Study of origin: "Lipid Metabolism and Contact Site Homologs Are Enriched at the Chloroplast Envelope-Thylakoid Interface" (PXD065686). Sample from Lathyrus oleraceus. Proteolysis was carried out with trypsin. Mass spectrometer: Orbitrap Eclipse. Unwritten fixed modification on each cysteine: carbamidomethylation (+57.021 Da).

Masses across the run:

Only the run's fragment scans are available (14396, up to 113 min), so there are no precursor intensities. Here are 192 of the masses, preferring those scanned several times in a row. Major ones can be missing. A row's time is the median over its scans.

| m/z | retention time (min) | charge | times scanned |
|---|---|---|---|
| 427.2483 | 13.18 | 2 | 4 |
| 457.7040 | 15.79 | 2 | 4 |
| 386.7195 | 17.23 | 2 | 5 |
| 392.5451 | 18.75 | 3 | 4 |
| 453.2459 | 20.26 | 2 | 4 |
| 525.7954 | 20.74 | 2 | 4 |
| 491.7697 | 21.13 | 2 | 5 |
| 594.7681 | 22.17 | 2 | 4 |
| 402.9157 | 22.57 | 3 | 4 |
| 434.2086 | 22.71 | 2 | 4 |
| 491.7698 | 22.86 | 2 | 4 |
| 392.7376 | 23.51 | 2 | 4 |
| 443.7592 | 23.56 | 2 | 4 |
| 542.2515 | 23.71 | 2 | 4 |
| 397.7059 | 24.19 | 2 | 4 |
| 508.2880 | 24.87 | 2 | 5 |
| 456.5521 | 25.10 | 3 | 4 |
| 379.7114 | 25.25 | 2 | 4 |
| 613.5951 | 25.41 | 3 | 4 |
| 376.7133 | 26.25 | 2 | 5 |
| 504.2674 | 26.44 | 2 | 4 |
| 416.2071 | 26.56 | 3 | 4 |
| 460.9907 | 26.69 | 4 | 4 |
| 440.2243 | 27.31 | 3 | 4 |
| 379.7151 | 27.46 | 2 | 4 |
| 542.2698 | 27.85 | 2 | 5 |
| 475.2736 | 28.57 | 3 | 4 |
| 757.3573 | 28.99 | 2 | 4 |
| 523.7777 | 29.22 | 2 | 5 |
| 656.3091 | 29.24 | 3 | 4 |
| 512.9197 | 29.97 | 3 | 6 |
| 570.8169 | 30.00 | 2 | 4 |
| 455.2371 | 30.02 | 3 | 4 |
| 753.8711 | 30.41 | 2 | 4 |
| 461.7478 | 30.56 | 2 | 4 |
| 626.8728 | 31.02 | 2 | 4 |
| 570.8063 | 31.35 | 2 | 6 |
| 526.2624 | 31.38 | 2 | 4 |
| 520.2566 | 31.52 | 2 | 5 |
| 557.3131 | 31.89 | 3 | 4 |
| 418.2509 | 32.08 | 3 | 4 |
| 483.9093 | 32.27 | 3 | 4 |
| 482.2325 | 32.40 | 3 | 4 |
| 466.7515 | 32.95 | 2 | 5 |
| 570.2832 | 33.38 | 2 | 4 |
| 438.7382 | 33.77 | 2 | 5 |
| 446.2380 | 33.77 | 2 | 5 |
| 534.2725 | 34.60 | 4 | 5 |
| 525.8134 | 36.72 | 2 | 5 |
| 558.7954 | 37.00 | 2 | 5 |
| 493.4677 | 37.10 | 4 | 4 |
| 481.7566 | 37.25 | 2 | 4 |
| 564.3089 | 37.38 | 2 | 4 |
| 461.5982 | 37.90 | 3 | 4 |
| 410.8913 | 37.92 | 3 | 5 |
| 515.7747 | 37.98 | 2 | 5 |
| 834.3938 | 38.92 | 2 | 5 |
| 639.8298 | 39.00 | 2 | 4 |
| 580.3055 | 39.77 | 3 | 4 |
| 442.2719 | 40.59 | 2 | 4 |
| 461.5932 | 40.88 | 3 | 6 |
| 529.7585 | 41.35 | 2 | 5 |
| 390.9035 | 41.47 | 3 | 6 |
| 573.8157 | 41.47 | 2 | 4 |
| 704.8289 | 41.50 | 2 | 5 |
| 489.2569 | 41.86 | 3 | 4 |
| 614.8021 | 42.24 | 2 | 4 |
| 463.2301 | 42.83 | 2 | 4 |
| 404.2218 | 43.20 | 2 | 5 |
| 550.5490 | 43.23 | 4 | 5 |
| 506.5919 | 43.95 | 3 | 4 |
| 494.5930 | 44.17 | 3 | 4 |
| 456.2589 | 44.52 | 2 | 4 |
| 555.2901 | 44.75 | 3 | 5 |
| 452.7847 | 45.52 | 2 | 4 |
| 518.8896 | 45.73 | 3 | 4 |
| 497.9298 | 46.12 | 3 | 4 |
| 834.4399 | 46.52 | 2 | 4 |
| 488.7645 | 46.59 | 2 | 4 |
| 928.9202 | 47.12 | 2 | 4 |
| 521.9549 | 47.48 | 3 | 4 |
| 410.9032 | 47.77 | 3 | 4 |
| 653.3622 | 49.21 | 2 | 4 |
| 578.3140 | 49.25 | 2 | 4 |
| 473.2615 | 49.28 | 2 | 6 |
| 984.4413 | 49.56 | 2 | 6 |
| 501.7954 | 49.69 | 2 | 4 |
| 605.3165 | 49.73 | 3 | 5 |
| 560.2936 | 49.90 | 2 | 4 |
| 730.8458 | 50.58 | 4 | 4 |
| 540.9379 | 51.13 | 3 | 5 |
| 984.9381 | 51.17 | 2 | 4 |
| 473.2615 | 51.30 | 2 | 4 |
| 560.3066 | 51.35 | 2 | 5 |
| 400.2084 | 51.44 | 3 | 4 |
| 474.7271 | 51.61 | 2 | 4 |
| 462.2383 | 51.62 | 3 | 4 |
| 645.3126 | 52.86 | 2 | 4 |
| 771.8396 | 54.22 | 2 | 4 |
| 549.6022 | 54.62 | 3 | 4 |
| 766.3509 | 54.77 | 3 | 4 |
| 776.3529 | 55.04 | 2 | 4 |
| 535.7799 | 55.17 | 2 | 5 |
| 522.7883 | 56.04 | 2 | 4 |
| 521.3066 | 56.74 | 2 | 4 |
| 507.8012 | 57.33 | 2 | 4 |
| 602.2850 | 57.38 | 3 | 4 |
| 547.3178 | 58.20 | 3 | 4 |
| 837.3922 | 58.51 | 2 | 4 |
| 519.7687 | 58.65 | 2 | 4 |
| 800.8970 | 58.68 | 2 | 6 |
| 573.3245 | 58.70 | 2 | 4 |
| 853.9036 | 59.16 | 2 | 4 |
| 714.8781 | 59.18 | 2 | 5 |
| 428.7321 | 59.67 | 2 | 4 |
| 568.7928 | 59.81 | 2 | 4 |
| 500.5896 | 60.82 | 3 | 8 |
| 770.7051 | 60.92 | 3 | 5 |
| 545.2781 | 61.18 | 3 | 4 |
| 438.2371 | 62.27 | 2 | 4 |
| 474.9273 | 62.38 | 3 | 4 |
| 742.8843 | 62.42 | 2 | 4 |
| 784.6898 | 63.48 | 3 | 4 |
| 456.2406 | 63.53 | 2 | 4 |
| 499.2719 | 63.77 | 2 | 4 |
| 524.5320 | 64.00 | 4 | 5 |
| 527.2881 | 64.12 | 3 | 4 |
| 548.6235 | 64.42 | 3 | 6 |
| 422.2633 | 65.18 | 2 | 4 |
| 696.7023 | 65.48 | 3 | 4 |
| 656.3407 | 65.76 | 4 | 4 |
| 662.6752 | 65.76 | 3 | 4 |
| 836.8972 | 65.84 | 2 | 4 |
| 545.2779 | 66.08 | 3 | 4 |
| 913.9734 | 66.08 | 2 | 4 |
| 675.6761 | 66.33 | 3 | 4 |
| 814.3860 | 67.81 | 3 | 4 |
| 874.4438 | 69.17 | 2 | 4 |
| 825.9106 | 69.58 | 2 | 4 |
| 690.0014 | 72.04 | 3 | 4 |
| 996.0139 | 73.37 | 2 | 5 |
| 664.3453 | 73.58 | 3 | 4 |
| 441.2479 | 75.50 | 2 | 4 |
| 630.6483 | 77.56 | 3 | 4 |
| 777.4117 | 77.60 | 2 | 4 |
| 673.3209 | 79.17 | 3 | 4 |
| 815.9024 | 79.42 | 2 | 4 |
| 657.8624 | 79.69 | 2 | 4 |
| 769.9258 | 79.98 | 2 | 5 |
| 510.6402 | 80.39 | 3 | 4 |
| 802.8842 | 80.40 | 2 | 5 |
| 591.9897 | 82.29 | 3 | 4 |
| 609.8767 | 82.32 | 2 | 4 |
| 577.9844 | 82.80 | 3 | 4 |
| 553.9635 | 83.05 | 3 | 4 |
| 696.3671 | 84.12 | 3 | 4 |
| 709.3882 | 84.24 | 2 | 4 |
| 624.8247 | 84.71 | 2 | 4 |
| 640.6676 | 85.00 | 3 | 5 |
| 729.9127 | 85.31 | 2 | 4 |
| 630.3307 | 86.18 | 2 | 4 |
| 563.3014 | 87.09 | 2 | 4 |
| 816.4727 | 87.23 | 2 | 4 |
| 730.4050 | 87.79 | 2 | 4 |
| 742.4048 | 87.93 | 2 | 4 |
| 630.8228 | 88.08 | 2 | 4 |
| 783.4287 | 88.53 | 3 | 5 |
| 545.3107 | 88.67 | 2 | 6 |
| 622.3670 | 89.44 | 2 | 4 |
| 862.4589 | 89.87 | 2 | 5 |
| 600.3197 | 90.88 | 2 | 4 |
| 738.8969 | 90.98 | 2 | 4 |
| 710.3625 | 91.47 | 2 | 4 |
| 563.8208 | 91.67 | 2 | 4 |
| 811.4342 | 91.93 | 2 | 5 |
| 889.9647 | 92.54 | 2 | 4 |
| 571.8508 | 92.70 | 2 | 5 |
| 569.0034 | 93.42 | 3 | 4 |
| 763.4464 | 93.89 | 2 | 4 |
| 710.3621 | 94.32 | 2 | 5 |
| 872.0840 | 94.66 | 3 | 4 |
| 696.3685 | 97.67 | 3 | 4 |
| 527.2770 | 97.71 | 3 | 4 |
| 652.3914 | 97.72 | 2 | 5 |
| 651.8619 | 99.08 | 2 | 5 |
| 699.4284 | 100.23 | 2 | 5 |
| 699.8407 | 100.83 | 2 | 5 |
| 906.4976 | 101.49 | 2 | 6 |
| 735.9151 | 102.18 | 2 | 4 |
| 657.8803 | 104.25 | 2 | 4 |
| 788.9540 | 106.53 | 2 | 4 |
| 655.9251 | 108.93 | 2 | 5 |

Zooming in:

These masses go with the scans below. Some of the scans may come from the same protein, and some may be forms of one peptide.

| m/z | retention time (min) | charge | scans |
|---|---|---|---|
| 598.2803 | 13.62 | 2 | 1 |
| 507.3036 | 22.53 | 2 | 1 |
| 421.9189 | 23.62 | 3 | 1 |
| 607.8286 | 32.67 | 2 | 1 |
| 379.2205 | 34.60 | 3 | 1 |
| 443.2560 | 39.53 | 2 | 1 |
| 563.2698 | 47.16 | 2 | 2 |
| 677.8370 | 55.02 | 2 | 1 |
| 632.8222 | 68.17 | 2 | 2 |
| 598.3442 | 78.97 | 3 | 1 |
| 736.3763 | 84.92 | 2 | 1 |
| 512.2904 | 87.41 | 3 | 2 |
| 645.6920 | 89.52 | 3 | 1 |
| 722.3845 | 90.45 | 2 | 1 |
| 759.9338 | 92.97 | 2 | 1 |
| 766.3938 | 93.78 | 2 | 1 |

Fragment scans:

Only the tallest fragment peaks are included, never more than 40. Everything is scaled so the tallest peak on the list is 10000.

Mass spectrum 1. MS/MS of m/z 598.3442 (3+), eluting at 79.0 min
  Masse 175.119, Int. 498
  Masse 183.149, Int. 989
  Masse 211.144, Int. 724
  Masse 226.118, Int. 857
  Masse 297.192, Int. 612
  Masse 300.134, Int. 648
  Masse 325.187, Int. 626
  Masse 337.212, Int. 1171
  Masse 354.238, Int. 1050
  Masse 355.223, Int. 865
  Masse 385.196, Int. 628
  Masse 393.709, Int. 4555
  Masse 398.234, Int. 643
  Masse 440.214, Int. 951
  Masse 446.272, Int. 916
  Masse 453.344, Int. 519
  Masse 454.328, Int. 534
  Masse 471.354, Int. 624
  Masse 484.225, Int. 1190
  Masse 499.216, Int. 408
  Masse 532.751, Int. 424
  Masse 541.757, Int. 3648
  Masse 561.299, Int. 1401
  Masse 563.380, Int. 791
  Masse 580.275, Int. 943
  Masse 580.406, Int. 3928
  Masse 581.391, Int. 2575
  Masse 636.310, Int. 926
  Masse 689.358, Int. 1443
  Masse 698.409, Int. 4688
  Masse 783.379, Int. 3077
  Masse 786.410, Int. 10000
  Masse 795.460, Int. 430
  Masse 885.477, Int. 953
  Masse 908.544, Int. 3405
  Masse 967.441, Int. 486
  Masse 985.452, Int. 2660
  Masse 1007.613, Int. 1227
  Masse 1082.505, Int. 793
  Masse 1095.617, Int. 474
Matches:
1. KELDLVPIVPQDSIAR | near certain, 99%
Assignments: {"175.119": "y1", "183.149": "internal PI-CO", "211.144": "internal PI", "226.118": "internal PQ", "325.187": "internal VPQ", "385.196": "y7-NH3²⁺", "393.709": "y7²⁺", "398.234": "b7²⁺", "440.214": "internal VPQD", "446.272": "y4", "561.299": "y5", "689.358": "y6", "698.409": "b6", "786.410": "y7", "795.460": "b7", "885.477": "y8", "908.544": "b8", "1007.613": "b9", "1095.617": "y10"}

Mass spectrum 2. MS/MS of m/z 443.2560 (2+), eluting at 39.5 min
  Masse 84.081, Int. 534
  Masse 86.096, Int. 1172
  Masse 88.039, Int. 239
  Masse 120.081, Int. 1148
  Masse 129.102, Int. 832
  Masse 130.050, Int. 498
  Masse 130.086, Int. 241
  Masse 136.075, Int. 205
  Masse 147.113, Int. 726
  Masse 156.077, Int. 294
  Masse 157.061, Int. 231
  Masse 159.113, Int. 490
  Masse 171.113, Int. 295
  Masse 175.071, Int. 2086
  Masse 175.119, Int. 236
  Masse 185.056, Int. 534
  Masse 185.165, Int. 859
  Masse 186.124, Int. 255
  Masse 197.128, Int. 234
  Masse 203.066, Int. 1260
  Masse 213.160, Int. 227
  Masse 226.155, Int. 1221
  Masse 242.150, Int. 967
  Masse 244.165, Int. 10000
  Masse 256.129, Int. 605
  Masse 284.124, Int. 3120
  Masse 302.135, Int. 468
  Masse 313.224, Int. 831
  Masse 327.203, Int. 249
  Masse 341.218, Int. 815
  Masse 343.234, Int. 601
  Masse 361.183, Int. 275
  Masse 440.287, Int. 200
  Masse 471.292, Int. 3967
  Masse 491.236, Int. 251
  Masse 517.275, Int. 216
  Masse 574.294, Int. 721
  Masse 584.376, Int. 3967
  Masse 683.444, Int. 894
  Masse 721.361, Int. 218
Matches:
1. DSVIGAVPK | near certain, 99%
Assignments: {"84.081": "imm(K-NH3)", "86.096": "imm(L/I)", "88.039": "a1", "129.102": "y1-H2O", "130.086": "y1-NH3", "147.113": "y1", "171.113": "internal IG", "175.071": "a2", "185.056": "b2-H2O", "185.165": "internal VI-CO", "197.128": "internal VP", "203.066": "b2", "213.160": "internal VI", "226.155": "y2-H2O", "242.150": "internal IGA", "244.165": "y2", "284.124": "b3-H2O", "302.135": "b3", "341.218": "internal VIGA", "343.234": "y3", "471.292": "y5", "584.376": "y6", "683.444": "y7"}

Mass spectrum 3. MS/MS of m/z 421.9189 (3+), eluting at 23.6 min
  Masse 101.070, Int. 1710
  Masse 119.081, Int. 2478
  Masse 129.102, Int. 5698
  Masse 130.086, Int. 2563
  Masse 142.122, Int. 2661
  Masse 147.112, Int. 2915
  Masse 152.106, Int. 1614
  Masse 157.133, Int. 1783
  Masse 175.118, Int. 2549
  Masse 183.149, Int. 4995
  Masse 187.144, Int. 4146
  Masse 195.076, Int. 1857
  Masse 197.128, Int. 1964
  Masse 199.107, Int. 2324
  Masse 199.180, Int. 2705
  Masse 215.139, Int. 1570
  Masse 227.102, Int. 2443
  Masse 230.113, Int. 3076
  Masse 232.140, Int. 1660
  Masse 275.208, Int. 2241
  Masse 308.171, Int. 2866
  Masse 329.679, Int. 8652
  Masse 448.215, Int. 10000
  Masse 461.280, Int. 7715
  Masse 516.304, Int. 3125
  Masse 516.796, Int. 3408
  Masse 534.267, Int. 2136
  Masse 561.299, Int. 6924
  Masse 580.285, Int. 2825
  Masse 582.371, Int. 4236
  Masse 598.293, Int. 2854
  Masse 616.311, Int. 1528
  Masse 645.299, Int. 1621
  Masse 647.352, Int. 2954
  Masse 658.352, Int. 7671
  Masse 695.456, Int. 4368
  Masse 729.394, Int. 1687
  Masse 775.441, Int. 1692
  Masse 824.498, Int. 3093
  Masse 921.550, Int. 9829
Matches:
1. LTQPELGHLKK | near certain, 99%
Assignments: {"101.070": "imm(Q)", "129.102": "y1-H2O", "130.086": "y1-NH3", "147.112": "y1", "187.144": "a2", "197.128": "b2-H2O", "215.139": "b2", "275.208": "y2", "308.171": "internal LGH", "461.280": "y8²⁺", "516.304": "y9-H2O²⁺", "516.796": "y9-NH3²⁺", "534.267": "internal PELGH", "582.371": "y5", "647.352": "internal PELGHL", "695.456": "y6", "824.498": "y7", "921.550": "y8"}
Probably co-isolated: LAPLSEGR (2+), giving y1 175.118, y2 232.140, y4 448.215, y5 561.299, y6 658.352, y7 729.394

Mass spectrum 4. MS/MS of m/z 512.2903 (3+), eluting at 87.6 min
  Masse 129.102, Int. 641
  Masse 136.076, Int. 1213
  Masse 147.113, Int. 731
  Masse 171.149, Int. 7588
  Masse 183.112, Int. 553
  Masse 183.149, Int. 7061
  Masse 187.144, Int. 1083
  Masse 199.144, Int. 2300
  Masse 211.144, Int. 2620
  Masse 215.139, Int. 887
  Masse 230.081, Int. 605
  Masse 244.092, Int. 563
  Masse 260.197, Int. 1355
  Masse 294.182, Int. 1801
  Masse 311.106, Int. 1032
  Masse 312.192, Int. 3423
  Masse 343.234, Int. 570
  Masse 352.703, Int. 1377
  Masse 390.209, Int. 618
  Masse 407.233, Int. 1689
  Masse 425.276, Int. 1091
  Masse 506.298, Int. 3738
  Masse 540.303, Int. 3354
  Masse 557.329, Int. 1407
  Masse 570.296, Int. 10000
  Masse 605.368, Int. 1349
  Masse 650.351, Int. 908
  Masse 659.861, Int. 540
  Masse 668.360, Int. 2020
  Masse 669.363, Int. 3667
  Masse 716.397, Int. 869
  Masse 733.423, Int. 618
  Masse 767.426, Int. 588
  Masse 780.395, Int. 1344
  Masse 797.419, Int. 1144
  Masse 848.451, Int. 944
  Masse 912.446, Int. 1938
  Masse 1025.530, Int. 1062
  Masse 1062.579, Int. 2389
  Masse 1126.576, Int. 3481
Matches:
1. VVPITLDQVYM(ox)LK | near certain, 99%
Assignments: {"129.102": "y1-H2O", "136.076": "imm(Y)", "147.113": "y1", "171.149": "a2", "183.149": "internal PI-CO", "187.144": "internal IT-CO", "199.144": "b2", "211.144": "internal PI", "215.139": "internal IT", "244.092": "internal DQ", "260.197": "y2", "294.182": "internal PIT-H2O", "311.106": "internal YM(ox)", "312.192": "internal PIT", "343.234": "y3-CH4SO", "390.209": "y3-NH3", "407.233": "y3", "425.276": "internal PITL", "506.298": "y4-CH4SO", "540.303": "internal PITLD", "570.296": "y4", "605.368": "y5-CH4SO", "659.861": "y11-H2O²⁺", "668.360": "internal PITLDQ", "669.363": "y5", "733.423": "y6-CH4SO", "780.395": "y6-NH3", "797.419": "y6", "848.451": "y7-CH4SO", "912.446": "y7", "1025.530": "y8", "1062.579": "y9-CH4SO", "1126.576": "y9"}

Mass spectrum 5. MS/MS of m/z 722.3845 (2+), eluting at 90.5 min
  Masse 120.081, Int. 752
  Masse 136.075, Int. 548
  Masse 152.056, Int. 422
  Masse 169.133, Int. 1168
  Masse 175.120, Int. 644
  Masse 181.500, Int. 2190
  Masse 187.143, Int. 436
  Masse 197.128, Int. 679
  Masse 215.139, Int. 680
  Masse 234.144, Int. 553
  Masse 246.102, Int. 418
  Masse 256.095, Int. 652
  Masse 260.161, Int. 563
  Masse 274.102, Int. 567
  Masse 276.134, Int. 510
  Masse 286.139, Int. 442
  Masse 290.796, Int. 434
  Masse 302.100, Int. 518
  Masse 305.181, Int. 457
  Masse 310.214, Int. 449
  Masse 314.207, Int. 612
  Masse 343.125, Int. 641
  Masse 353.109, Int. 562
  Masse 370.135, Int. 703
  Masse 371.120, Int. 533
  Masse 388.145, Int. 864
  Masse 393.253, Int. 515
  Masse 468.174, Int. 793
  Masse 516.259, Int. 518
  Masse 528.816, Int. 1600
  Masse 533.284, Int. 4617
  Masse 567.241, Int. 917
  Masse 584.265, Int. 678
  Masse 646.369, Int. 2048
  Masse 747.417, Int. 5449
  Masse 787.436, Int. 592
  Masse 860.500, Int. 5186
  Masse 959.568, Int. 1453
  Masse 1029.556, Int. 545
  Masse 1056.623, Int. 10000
Matches:
1. N(deam)GTNPVLTLPFNR | very likely, 90%
Assignments: {"120.081": "imm(F)", "169.133": "internal PV-CO", "175.120": "y1", "187.143": "internal LT-CO", "197.128": "internal PV", "215.139": "internal LT", "256.095": "b3-H2O", "274.102": "b3", "310.214": "internal PVL", "314.207": "internal VLT", "370.135": "b4-H2O", "371.120": "b4-NH3", "388.145": "b4", "468.174": "b5-NH3", "516.259": "y4-NH3", "528.816": "y9²⁺", "533.284": "y4", "567.241": "b6-NH3", "584.265": "b6", "646.369": "y5", "747.417": "y6", "860.500": "y7", "959.568": "y8", "1056.623": "y9"}

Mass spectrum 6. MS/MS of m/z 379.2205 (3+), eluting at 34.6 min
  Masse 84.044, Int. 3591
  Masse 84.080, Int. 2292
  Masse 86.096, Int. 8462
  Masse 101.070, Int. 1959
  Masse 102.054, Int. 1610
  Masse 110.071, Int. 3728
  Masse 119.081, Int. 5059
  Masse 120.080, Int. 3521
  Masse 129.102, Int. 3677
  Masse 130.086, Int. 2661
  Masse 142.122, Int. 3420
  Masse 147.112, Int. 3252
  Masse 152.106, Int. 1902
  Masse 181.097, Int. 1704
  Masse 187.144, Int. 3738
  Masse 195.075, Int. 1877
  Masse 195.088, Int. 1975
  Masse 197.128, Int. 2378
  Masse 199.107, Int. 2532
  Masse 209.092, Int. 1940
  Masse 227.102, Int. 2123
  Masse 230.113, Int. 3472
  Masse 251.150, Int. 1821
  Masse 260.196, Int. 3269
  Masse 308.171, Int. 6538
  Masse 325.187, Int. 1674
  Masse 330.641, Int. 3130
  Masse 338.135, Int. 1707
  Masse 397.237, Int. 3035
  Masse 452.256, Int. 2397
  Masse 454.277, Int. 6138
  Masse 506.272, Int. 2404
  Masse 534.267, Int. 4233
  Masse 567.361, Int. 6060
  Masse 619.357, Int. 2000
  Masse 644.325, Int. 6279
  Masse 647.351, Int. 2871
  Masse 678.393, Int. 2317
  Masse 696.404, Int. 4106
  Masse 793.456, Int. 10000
Against scan 3, this peptide measures about 128.10 Da lighter. Recurring here: that scan's y1. Moved by the same mass: that scan's y5 to 454.277 (y4 here), y6 to 567.361 (y5 here), y7 to 696.404 (y6 here), y8 to 793.456 (y7 here).
Matches:
1. LTQPELGHLK | near certain, 99%
Assignments: {"84.044": "imm(E-H2O)", "84.080": "imm(K-NH3)", "86.096": "imm(L/I)", "101.070": "imm(Q)", "102.054": "imm(E)", "110.071": "imm(H)", "129.102": "y1-H2O", "130.086": "y1-NH3", "147.112": "y1", "187.144": "a2", "195.088": "internal GH", "197.128": "b2-H2O", "199.107": "internal PE-CO", "209.092": "internal PE-H2O", "227.102": "internal PE", "230.113": "internal TQ", "251.150": "internal HL", "260.196": "y2", "308.171": "internal LGH", "325.187": "b3-H2O", "452.256": "y8-H2O²⁺", "454.277": "y4", "534.267": "internal PELGH", "567.361": "y5", "647.351": "internal PELGHL", "678.393": "y6-H2O", "696.404": "y6", "793.456": "y7"}

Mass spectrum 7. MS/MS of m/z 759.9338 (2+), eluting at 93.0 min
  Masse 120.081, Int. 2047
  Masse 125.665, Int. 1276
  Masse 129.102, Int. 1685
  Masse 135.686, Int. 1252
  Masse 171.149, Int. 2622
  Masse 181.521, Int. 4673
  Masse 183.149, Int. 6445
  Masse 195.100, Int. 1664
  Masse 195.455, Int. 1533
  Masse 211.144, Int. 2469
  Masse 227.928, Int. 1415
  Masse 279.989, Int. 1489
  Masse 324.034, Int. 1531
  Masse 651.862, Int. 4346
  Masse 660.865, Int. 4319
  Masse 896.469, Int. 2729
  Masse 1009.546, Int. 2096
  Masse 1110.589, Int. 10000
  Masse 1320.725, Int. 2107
Relative to scan 4, this peptide measures about 16.00 Da lighter. Shifted by that mass: that scan's y7 to 896.469, y8 to 1009.546, y9 to 1110.589.
Matches:
1. VVPITLDQVYMLK | very likely, 90%
Assignments: {"129.102": "y1-H2O", "171.149": "a2", "183.149": "internal PI-CO", "211.144": "internal PI", "651.862": "y11-H2O²⁺", "660.865": "y11²⁺", "896.469": "y7", "1009.546": "y8", "1110.589": "y9", "1320.725": "y11"}

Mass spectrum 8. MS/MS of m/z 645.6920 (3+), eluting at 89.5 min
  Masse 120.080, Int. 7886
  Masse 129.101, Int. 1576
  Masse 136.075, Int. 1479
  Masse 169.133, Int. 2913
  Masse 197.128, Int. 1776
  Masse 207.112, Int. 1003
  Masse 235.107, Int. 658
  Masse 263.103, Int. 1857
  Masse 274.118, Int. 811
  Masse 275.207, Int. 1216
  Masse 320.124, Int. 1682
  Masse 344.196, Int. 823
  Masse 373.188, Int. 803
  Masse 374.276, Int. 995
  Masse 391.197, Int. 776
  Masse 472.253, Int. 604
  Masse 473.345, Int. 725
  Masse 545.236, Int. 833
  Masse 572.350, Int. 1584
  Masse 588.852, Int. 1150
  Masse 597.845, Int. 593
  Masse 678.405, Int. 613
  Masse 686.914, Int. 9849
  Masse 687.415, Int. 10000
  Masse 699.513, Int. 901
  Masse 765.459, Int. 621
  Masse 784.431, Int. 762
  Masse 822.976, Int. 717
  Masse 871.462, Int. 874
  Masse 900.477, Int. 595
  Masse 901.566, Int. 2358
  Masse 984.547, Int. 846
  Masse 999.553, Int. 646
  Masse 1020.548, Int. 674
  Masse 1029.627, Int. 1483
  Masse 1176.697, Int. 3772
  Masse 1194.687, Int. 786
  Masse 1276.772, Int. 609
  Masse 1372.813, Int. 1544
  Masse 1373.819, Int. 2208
Matches:
1. GSFDGVPVFQSDLLVVKK | very likely, 90%
Assignments: {"120.080": "imm(F)", "129.101": "y1-H2O", "169.133": "internal VP-CO", "197.128": "internal VP", "207.112": "internal SF-CO", "235.107": "internal SF", "263.103": "internal FD", "274.118": "b3-H2O", "275.207": "y2", "320.124": "internal FDG", "344.196": "internal PVF", "374.276": "y3", "472.253": "internal PVFQ", "473.345": "y4", "545.236": "b6-H2O", "588.852": "y10²⁺", "678.405": "y12-NH3²⁺", "686.914": "y12²⁺", "687.415": "y12²⁺ isotope", "699.513": "y6", "901.566": "y8", "1029.627": "y9", "1176.697": "y10", "1372.813": "y12", "1373.819": "y12 isotope"}

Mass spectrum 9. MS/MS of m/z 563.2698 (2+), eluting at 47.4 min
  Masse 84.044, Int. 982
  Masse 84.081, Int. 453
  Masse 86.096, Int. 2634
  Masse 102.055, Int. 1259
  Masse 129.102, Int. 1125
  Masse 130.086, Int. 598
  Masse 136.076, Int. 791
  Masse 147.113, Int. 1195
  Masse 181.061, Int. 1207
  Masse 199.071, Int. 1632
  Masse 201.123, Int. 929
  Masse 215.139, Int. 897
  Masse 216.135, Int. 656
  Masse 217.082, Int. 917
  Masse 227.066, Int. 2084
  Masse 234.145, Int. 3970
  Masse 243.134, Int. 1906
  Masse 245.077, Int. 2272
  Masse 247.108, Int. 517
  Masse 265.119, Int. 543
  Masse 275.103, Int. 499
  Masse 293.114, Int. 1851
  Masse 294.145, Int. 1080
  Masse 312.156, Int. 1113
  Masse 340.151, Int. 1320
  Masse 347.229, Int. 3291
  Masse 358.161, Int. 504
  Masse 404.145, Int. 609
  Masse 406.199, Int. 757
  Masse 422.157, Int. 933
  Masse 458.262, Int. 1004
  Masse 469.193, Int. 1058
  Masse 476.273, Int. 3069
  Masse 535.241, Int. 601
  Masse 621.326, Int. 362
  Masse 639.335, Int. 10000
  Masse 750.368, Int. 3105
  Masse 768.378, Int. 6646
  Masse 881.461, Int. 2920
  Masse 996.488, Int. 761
Matches:
1. EDLEYELSK | near certain, 99%
Assignments: {"84.044": "imm(E-H2O)", "84.081": "imm(K-NH3)", "86.096": "imm(L/I)", "102.055": "a1", "129.102": "y1-H2O", "130.086": "y1-NH3", "136.076": "imm(Y)", "147.113": "y1", "201.123": "internal LS", "215.139": "internal LE-CO", "216.135": "y2-H2O", "217.082": "a2", "227.066": "b2-H2O", "234.145": "y2", "243.134": "internal LE", "245.077": "b2", "265.119": "internal EY-CO", "275.103": "internal EY-H2O", "293.114": "internal EY", "340.151": "b3-H2O", "347.229": "y3", "358.161": "b3", "404.145": "internal EYE-H2O", "406.199": "internal LEY", "422.157": "internal EYE", "458.262": "y4-H2O", "469.193": "b4-H2O", "476.273": "y4", "535.241": "internal LEYE", "621.326": "y5-H2O", "639.335": "y5", "750.368": "y6-H2O", "768.378": "y6", "881.461": "y7", "996.488": "y8"}

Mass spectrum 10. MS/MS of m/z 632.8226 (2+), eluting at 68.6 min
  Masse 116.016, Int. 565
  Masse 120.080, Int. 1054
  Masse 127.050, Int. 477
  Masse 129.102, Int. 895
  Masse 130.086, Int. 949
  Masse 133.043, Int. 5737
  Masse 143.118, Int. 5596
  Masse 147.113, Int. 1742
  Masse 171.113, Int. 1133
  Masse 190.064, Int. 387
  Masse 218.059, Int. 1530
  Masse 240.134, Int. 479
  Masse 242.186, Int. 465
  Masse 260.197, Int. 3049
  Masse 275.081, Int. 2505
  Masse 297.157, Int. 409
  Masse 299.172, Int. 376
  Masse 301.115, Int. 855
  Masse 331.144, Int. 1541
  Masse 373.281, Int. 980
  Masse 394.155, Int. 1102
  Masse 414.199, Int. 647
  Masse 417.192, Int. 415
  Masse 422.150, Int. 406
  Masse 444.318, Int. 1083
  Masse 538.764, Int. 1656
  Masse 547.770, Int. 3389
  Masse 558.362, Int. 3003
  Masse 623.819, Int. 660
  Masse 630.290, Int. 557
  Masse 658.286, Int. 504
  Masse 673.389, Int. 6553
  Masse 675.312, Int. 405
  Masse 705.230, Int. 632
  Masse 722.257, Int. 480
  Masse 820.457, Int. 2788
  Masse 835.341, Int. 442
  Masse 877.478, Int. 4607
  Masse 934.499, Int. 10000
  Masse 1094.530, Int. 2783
Matches: no reliable match

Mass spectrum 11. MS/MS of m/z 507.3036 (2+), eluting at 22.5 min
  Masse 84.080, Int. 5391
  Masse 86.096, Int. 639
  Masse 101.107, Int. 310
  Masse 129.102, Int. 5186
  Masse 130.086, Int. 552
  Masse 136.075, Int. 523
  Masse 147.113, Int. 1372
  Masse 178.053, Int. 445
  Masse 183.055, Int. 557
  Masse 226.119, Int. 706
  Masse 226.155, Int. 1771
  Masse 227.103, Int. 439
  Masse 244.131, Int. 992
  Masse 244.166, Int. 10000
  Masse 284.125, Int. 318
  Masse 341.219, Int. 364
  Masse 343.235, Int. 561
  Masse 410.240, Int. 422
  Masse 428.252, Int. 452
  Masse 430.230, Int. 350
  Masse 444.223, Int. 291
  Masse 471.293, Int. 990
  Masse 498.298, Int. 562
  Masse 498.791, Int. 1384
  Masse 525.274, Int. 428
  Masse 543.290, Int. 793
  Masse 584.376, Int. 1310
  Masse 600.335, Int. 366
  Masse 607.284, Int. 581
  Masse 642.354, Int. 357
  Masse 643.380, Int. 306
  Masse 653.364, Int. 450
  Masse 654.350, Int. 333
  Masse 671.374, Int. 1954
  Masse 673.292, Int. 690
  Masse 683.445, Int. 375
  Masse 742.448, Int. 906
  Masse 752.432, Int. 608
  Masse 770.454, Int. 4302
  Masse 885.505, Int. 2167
Relative to scan 2, this peptide measures about 128.10 Da heavier. The peaks in common include scan 2's y1, y2, y3, y5, y6 and y7. Shifted by that mass: that scan's b3 to 430.230 (b4 here).
Matches:
1. KDSVIGAVPK | near certain, 99%
Assignments: {"84.080": "imm(K-NH3)", "86.096": "imm(L/I)", "101.107": "a1", "129.102": "y1-H2O", "130.086": "y1-NH3", "147.113": "y1", "226.119": "b2-H2O", "226.155": "y2-H2O", "227.103": "b2-NH3", "244.131": "b2", "244.166": "y2", "341.219": "internal VIGA", "343.235": "y3", "430.230": "b4", "471.293": "y5", "498.298": "p-H2O²⁺", "498.791": "p-NH3²⁺", "584.376": "y6", "600.335": "b6", "643.380": "a7", "653.364": "b7-H2O", "654.350": "b7-NH3", "671.374": "b7", "683.445": "y7", "752.432": "b8-H2O", "885.505": "y9"}

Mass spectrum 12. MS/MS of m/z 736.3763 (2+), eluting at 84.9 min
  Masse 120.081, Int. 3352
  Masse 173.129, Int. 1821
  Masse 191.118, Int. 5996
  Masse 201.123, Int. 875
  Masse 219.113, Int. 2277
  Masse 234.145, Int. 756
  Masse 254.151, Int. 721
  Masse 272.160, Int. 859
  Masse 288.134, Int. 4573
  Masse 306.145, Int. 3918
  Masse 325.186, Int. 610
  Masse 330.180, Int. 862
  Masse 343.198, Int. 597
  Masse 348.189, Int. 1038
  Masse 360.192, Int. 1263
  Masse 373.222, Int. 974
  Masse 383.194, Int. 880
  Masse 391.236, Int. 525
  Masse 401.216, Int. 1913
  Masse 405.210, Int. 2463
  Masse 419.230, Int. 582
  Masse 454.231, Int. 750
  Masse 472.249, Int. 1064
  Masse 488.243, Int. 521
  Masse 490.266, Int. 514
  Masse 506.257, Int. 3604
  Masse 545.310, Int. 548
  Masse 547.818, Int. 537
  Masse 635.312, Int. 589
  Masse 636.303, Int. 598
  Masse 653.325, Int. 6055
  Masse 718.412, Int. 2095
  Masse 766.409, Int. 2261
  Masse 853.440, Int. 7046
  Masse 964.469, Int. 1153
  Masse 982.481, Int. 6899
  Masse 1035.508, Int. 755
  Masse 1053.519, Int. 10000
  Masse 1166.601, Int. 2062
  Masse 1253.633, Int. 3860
Matches:
1. AFSLAESIFTGNSK | near certain, 99%
Assignments: {"120.081": "imm(F)", "173.129": "internal SL-CO", "191.118": "a2", "201.123": "internal SL", "219.113": "b2", "234.145": "y2", "254.151": "internal SLA-H2O", "272.160": "internal SLA", "288.134": "b3-H2O", "306.145": "b3", "330.180": "y3-H2O", "348.189": "y3", "391.236": "a4", "401.216": "b4-H2O", "405.210": "y4", "419.230": "b4", "488.243": "y5-H2O", "490.266": "b5", "506.257": "y5", "635.312": "y6-H2O", "636.303": "y6-NH3", "653.325": "y6", "766.409": "y7", "853.440": "y8", "964.469": "y9-H2O", "982.481": "y9", "1035.508": "y10-H2O", "1053.519": "y10", "1166.601": "y11", "1253.633": "y12"}

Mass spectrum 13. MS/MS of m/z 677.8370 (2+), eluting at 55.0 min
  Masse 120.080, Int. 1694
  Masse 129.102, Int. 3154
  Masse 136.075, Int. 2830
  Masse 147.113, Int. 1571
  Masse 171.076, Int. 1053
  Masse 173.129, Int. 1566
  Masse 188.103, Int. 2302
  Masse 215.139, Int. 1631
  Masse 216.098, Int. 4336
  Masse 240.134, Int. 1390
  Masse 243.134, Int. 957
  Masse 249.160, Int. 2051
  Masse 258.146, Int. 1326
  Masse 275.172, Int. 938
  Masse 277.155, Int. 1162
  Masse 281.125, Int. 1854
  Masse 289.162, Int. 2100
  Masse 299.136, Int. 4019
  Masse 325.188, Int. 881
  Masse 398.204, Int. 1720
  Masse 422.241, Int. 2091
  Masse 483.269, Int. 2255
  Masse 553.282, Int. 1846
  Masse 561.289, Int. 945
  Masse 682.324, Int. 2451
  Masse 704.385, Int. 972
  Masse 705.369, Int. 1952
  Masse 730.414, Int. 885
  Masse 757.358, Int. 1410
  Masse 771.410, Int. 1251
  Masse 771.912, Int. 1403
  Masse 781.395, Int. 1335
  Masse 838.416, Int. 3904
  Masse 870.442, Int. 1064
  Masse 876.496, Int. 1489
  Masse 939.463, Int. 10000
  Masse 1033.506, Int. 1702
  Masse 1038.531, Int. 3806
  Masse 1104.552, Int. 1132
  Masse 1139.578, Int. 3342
Matches:
1. NTTVTGVEMFQK | near certain, 99%
Assignments: {"120.080": "imm(F)", "129.102": "y1-H2O", "147.113": "y1", "188.103": "a2", "216.098": "b2", "258.146": "y2-NH3", "275.172": "y2", "299.136": "b3-H2O", "398.204": "b4-H2O", "422.241": "y3", "553.282": "y4", "561.289": "y10-H2O²⁺", "682.324": "y5", "781.395": "y6", "838.416": "y7", "939.463": "y8", "1038.531": "y9", "1139.578": "y10"}

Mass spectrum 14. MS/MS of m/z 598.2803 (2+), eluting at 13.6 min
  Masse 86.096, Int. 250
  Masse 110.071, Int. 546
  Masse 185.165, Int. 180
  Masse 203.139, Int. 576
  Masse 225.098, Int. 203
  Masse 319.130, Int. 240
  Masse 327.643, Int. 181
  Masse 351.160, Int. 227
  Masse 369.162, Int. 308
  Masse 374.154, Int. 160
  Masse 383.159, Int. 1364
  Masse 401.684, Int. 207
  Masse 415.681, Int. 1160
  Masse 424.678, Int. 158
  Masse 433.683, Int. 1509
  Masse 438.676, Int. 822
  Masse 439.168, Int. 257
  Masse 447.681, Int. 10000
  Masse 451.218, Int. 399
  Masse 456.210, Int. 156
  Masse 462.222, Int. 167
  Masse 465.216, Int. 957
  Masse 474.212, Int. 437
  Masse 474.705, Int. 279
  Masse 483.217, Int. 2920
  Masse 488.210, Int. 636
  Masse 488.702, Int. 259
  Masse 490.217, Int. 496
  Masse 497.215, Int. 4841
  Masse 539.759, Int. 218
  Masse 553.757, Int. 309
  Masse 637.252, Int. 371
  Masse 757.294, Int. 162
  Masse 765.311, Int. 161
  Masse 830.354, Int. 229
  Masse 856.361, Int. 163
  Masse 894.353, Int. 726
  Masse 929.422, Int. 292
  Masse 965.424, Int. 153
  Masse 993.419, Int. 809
Matches:
1. HSQHM(ox)QEVIA | near certain, 99%
Assignments: {"86.096": "imm(L/I)", "110.071": "imm(H)", "203.139": "y2", "225.098": "b2", "319.130": "b5²⁺", "374.154": "b6-H2O²⁺", "383.159": "b6²⁺", "438.676": "b7-H2O²⁺", "439.168": "b7-NH3²⁺", "447.681": "b7²⁺", "462.222": "a4", "488.210": "b8-H2O²⁺", "488.702": "b8-NH3²⁺", "490.217": "b4", "497.215": "b8²⁺", "553.757": "b9²⁺", "637.252": "b5", "765.311": "b6", "830.354": "b7-CH4SO", "894.353": "b7", "929.422": "b8-CH4SO", "965.424": "a8", "993.419": "b8"}

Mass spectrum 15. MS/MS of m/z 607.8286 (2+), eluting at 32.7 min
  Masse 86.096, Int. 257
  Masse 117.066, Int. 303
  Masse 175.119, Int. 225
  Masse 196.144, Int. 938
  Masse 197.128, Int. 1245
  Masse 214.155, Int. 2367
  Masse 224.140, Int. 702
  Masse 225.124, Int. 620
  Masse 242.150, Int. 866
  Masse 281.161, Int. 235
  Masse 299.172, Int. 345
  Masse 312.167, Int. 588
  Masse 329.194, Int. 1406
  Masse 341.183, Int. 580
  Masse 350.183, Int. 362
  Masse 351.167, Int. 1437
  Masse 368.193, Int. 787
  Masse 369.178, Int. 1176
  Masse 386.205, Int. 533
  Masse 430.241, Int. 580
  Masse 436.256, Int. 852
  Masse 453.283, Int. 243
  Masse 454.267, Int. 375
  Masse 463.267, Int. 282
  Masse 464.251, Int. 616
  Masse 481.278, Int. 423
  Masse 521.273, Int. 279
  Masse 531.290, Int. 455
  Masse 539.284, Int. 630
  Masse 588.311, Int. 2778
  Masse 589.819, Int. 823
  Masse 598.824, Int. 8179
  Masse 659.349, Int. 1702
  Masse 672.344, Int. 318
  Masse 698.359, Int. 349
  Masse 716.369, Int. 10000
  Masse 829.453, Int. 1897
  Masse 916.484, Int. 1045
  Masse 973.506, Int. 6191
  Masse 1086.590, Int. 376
Matches:
1. QLGSIGAGTTPGR | near certain, 99%
Assignments: {"86.096": "imm(L/I)", "175.119": "y1", "214.155": "a2", "224.140": "b2-H2O", "225.124": "b2-NH3", "242.150": "b2", "281.161": "b3-H2O", "299.172": "b3", "312.167": "y3-NH3", "329.194": "y3", "368.193": "b4-H2O", "369.178": "b4-NH3", "386.205": "b4", "430.241": "y4", "481.278": "b5-H2O", "531.290": "y5", "539.284": "b6-NH3", "588.311": "y6", "598.824": "p-H2O²⁺", "659.349": "y7", "698.359": "y8-H2O", "716.369": "y8", "829.453": "y9", "916.484": "y10", "973.506": "y11", "1086.590": "y12"}

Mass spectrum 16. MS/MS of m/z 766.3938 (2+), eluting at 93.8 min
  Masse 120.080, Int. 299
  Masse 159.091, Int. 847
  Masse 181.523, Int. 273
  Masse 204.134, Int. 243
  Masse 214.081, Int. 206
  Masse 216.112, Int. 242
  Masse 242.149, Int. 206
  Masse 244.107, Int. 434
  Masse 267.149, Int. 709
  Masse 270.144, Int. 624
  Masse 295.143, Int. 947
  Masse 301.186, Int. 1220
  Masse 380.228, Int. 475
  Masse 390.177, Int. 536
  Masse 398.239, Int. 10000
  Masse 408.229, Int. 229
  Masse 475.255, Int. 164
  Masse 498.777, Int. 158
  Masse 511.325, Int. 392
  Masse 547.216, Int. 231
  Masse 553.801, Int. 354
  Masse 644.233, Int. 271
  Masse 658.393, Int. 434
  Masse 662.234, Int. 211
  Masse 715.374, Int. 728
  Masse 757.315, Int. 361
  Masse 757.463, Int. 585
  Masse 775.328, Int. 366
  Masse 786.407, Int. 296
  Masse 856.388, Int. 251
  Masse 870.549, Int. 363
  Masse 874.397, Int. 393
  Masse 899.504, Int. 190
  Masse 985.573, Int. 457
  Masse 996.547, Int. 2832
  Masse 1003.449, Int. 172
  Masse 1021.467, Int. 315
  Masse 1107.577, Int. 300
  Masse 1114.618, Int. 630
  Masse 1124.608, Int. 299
Matches:
1. SSGWEDLVFIPPGK | near certain, 99%
Assignments: {"120.080": "imm(F)", "159.091": "imm(W)", "204.134": "y2", "214.081": "b3-H2O", "216.112": "internal GW-CO", "244.107": "internal GW", "301.186": "y3", "380.228": "y4-H2O", "398.239": "y4", "475.255": "internal DLVF", "511.325": "y5", "547.216": "b5", "644.233": "b6-H2O", "658.393": "y6", "757.315": "b7-H2O", "757.463": "y7", "775.328": "b7", "856.388": "b8-H2O", "870.549": "y8", "874.397": "b8", "985.573": "y9", "1003.449": "b9-H2O", "1021.467": "b9", "1114.618": "y10"}
Probably co-isolated: FFIQPLAPTEAAAR (2+), giving b2 295.143, b3 408.229, y7 715.374, y8 786.407, y10 996.547, y11 1124.608

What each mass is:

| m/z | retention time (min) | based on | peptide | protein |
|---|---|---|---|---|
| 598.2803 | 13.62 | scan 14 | HSQHM(ox)QEVIA | TIC22 |
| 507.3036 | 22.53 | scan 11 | KDSVIGAVPK | Thioredoxin M-type, chloroplastic (P48384) |
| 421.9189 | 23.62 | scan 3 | LTQPELGHLKK | Large ribosomal subunit protein uL3c (A0A9D4WIS6) |
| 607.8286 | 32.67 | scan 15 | QLGSIGAGTTPGR | Large ribosomal subunit protein uL3c (A0A9D4WIS6) |
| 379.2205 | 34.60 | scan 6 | LTQPELGHLK | Large ribosomal subunit protein uL3c (A0A9D4WIS6) |
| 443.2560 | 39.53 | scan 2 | DSVIGAVPK | Thioredoxin M-type, chloroplastic (P48384) |
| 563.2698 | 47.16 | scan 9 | EDLEYELSK | TIC22 |
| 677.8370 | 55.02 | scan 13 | NTTVTGVEMFQK | tufA |
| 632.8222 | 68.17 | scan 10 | unknown | - |
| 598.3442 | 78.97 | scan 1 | KELDLVPIVPQDSIAR | a variant or close relative of Ferritin (A0A9D4Y7B2) |
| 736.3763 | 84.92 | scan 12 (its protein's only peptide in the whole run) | AFSLAESIFTGNSK | rpl32 (rests on one peptide) |
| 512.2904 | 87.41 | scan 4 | VVPITLDQVYM(ox)LK | TIC22 |
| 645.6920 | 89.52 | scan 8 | GSFDGVPVFQSDLLVVKK | TIC22 |
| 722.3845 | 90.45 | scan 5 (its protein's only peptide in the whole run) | N(deam)GTNPVLTLPFNR | Protein ACTIVITY OF BC1 COMPLEX KINASE 3 (A0A9D4Y2G7) (rests on one peptide) |
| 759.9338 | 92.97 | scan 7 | VVPITLDQVYMLK | TIC22 |
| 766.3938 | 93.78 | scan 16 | SSGWEDLVFIPPGK | TIC22 |

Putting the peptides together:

- Scans 2 and 11: 2 peptides of Thioredoxin M-type, chloroplastic (P48384). These scans cover residues 152-161 of its 172 residues.
- Scans 3, 6 and 15: 3 peptides of Large ribosomal subunit protein uL3c (KIW84_050024, A0A9D4WIS6). These scans cover residues 121-131 and 203-215 of its 277 residues.
- Scans 4, 7, 8, 9, 14 and 16: 5 peptides of Protein TIC 22, chloroplastic (TIC22, Q9ZST9). These scans cover residues 119-131, 158-175, 188-196, 228-241 and 243-252 of its 252 residues.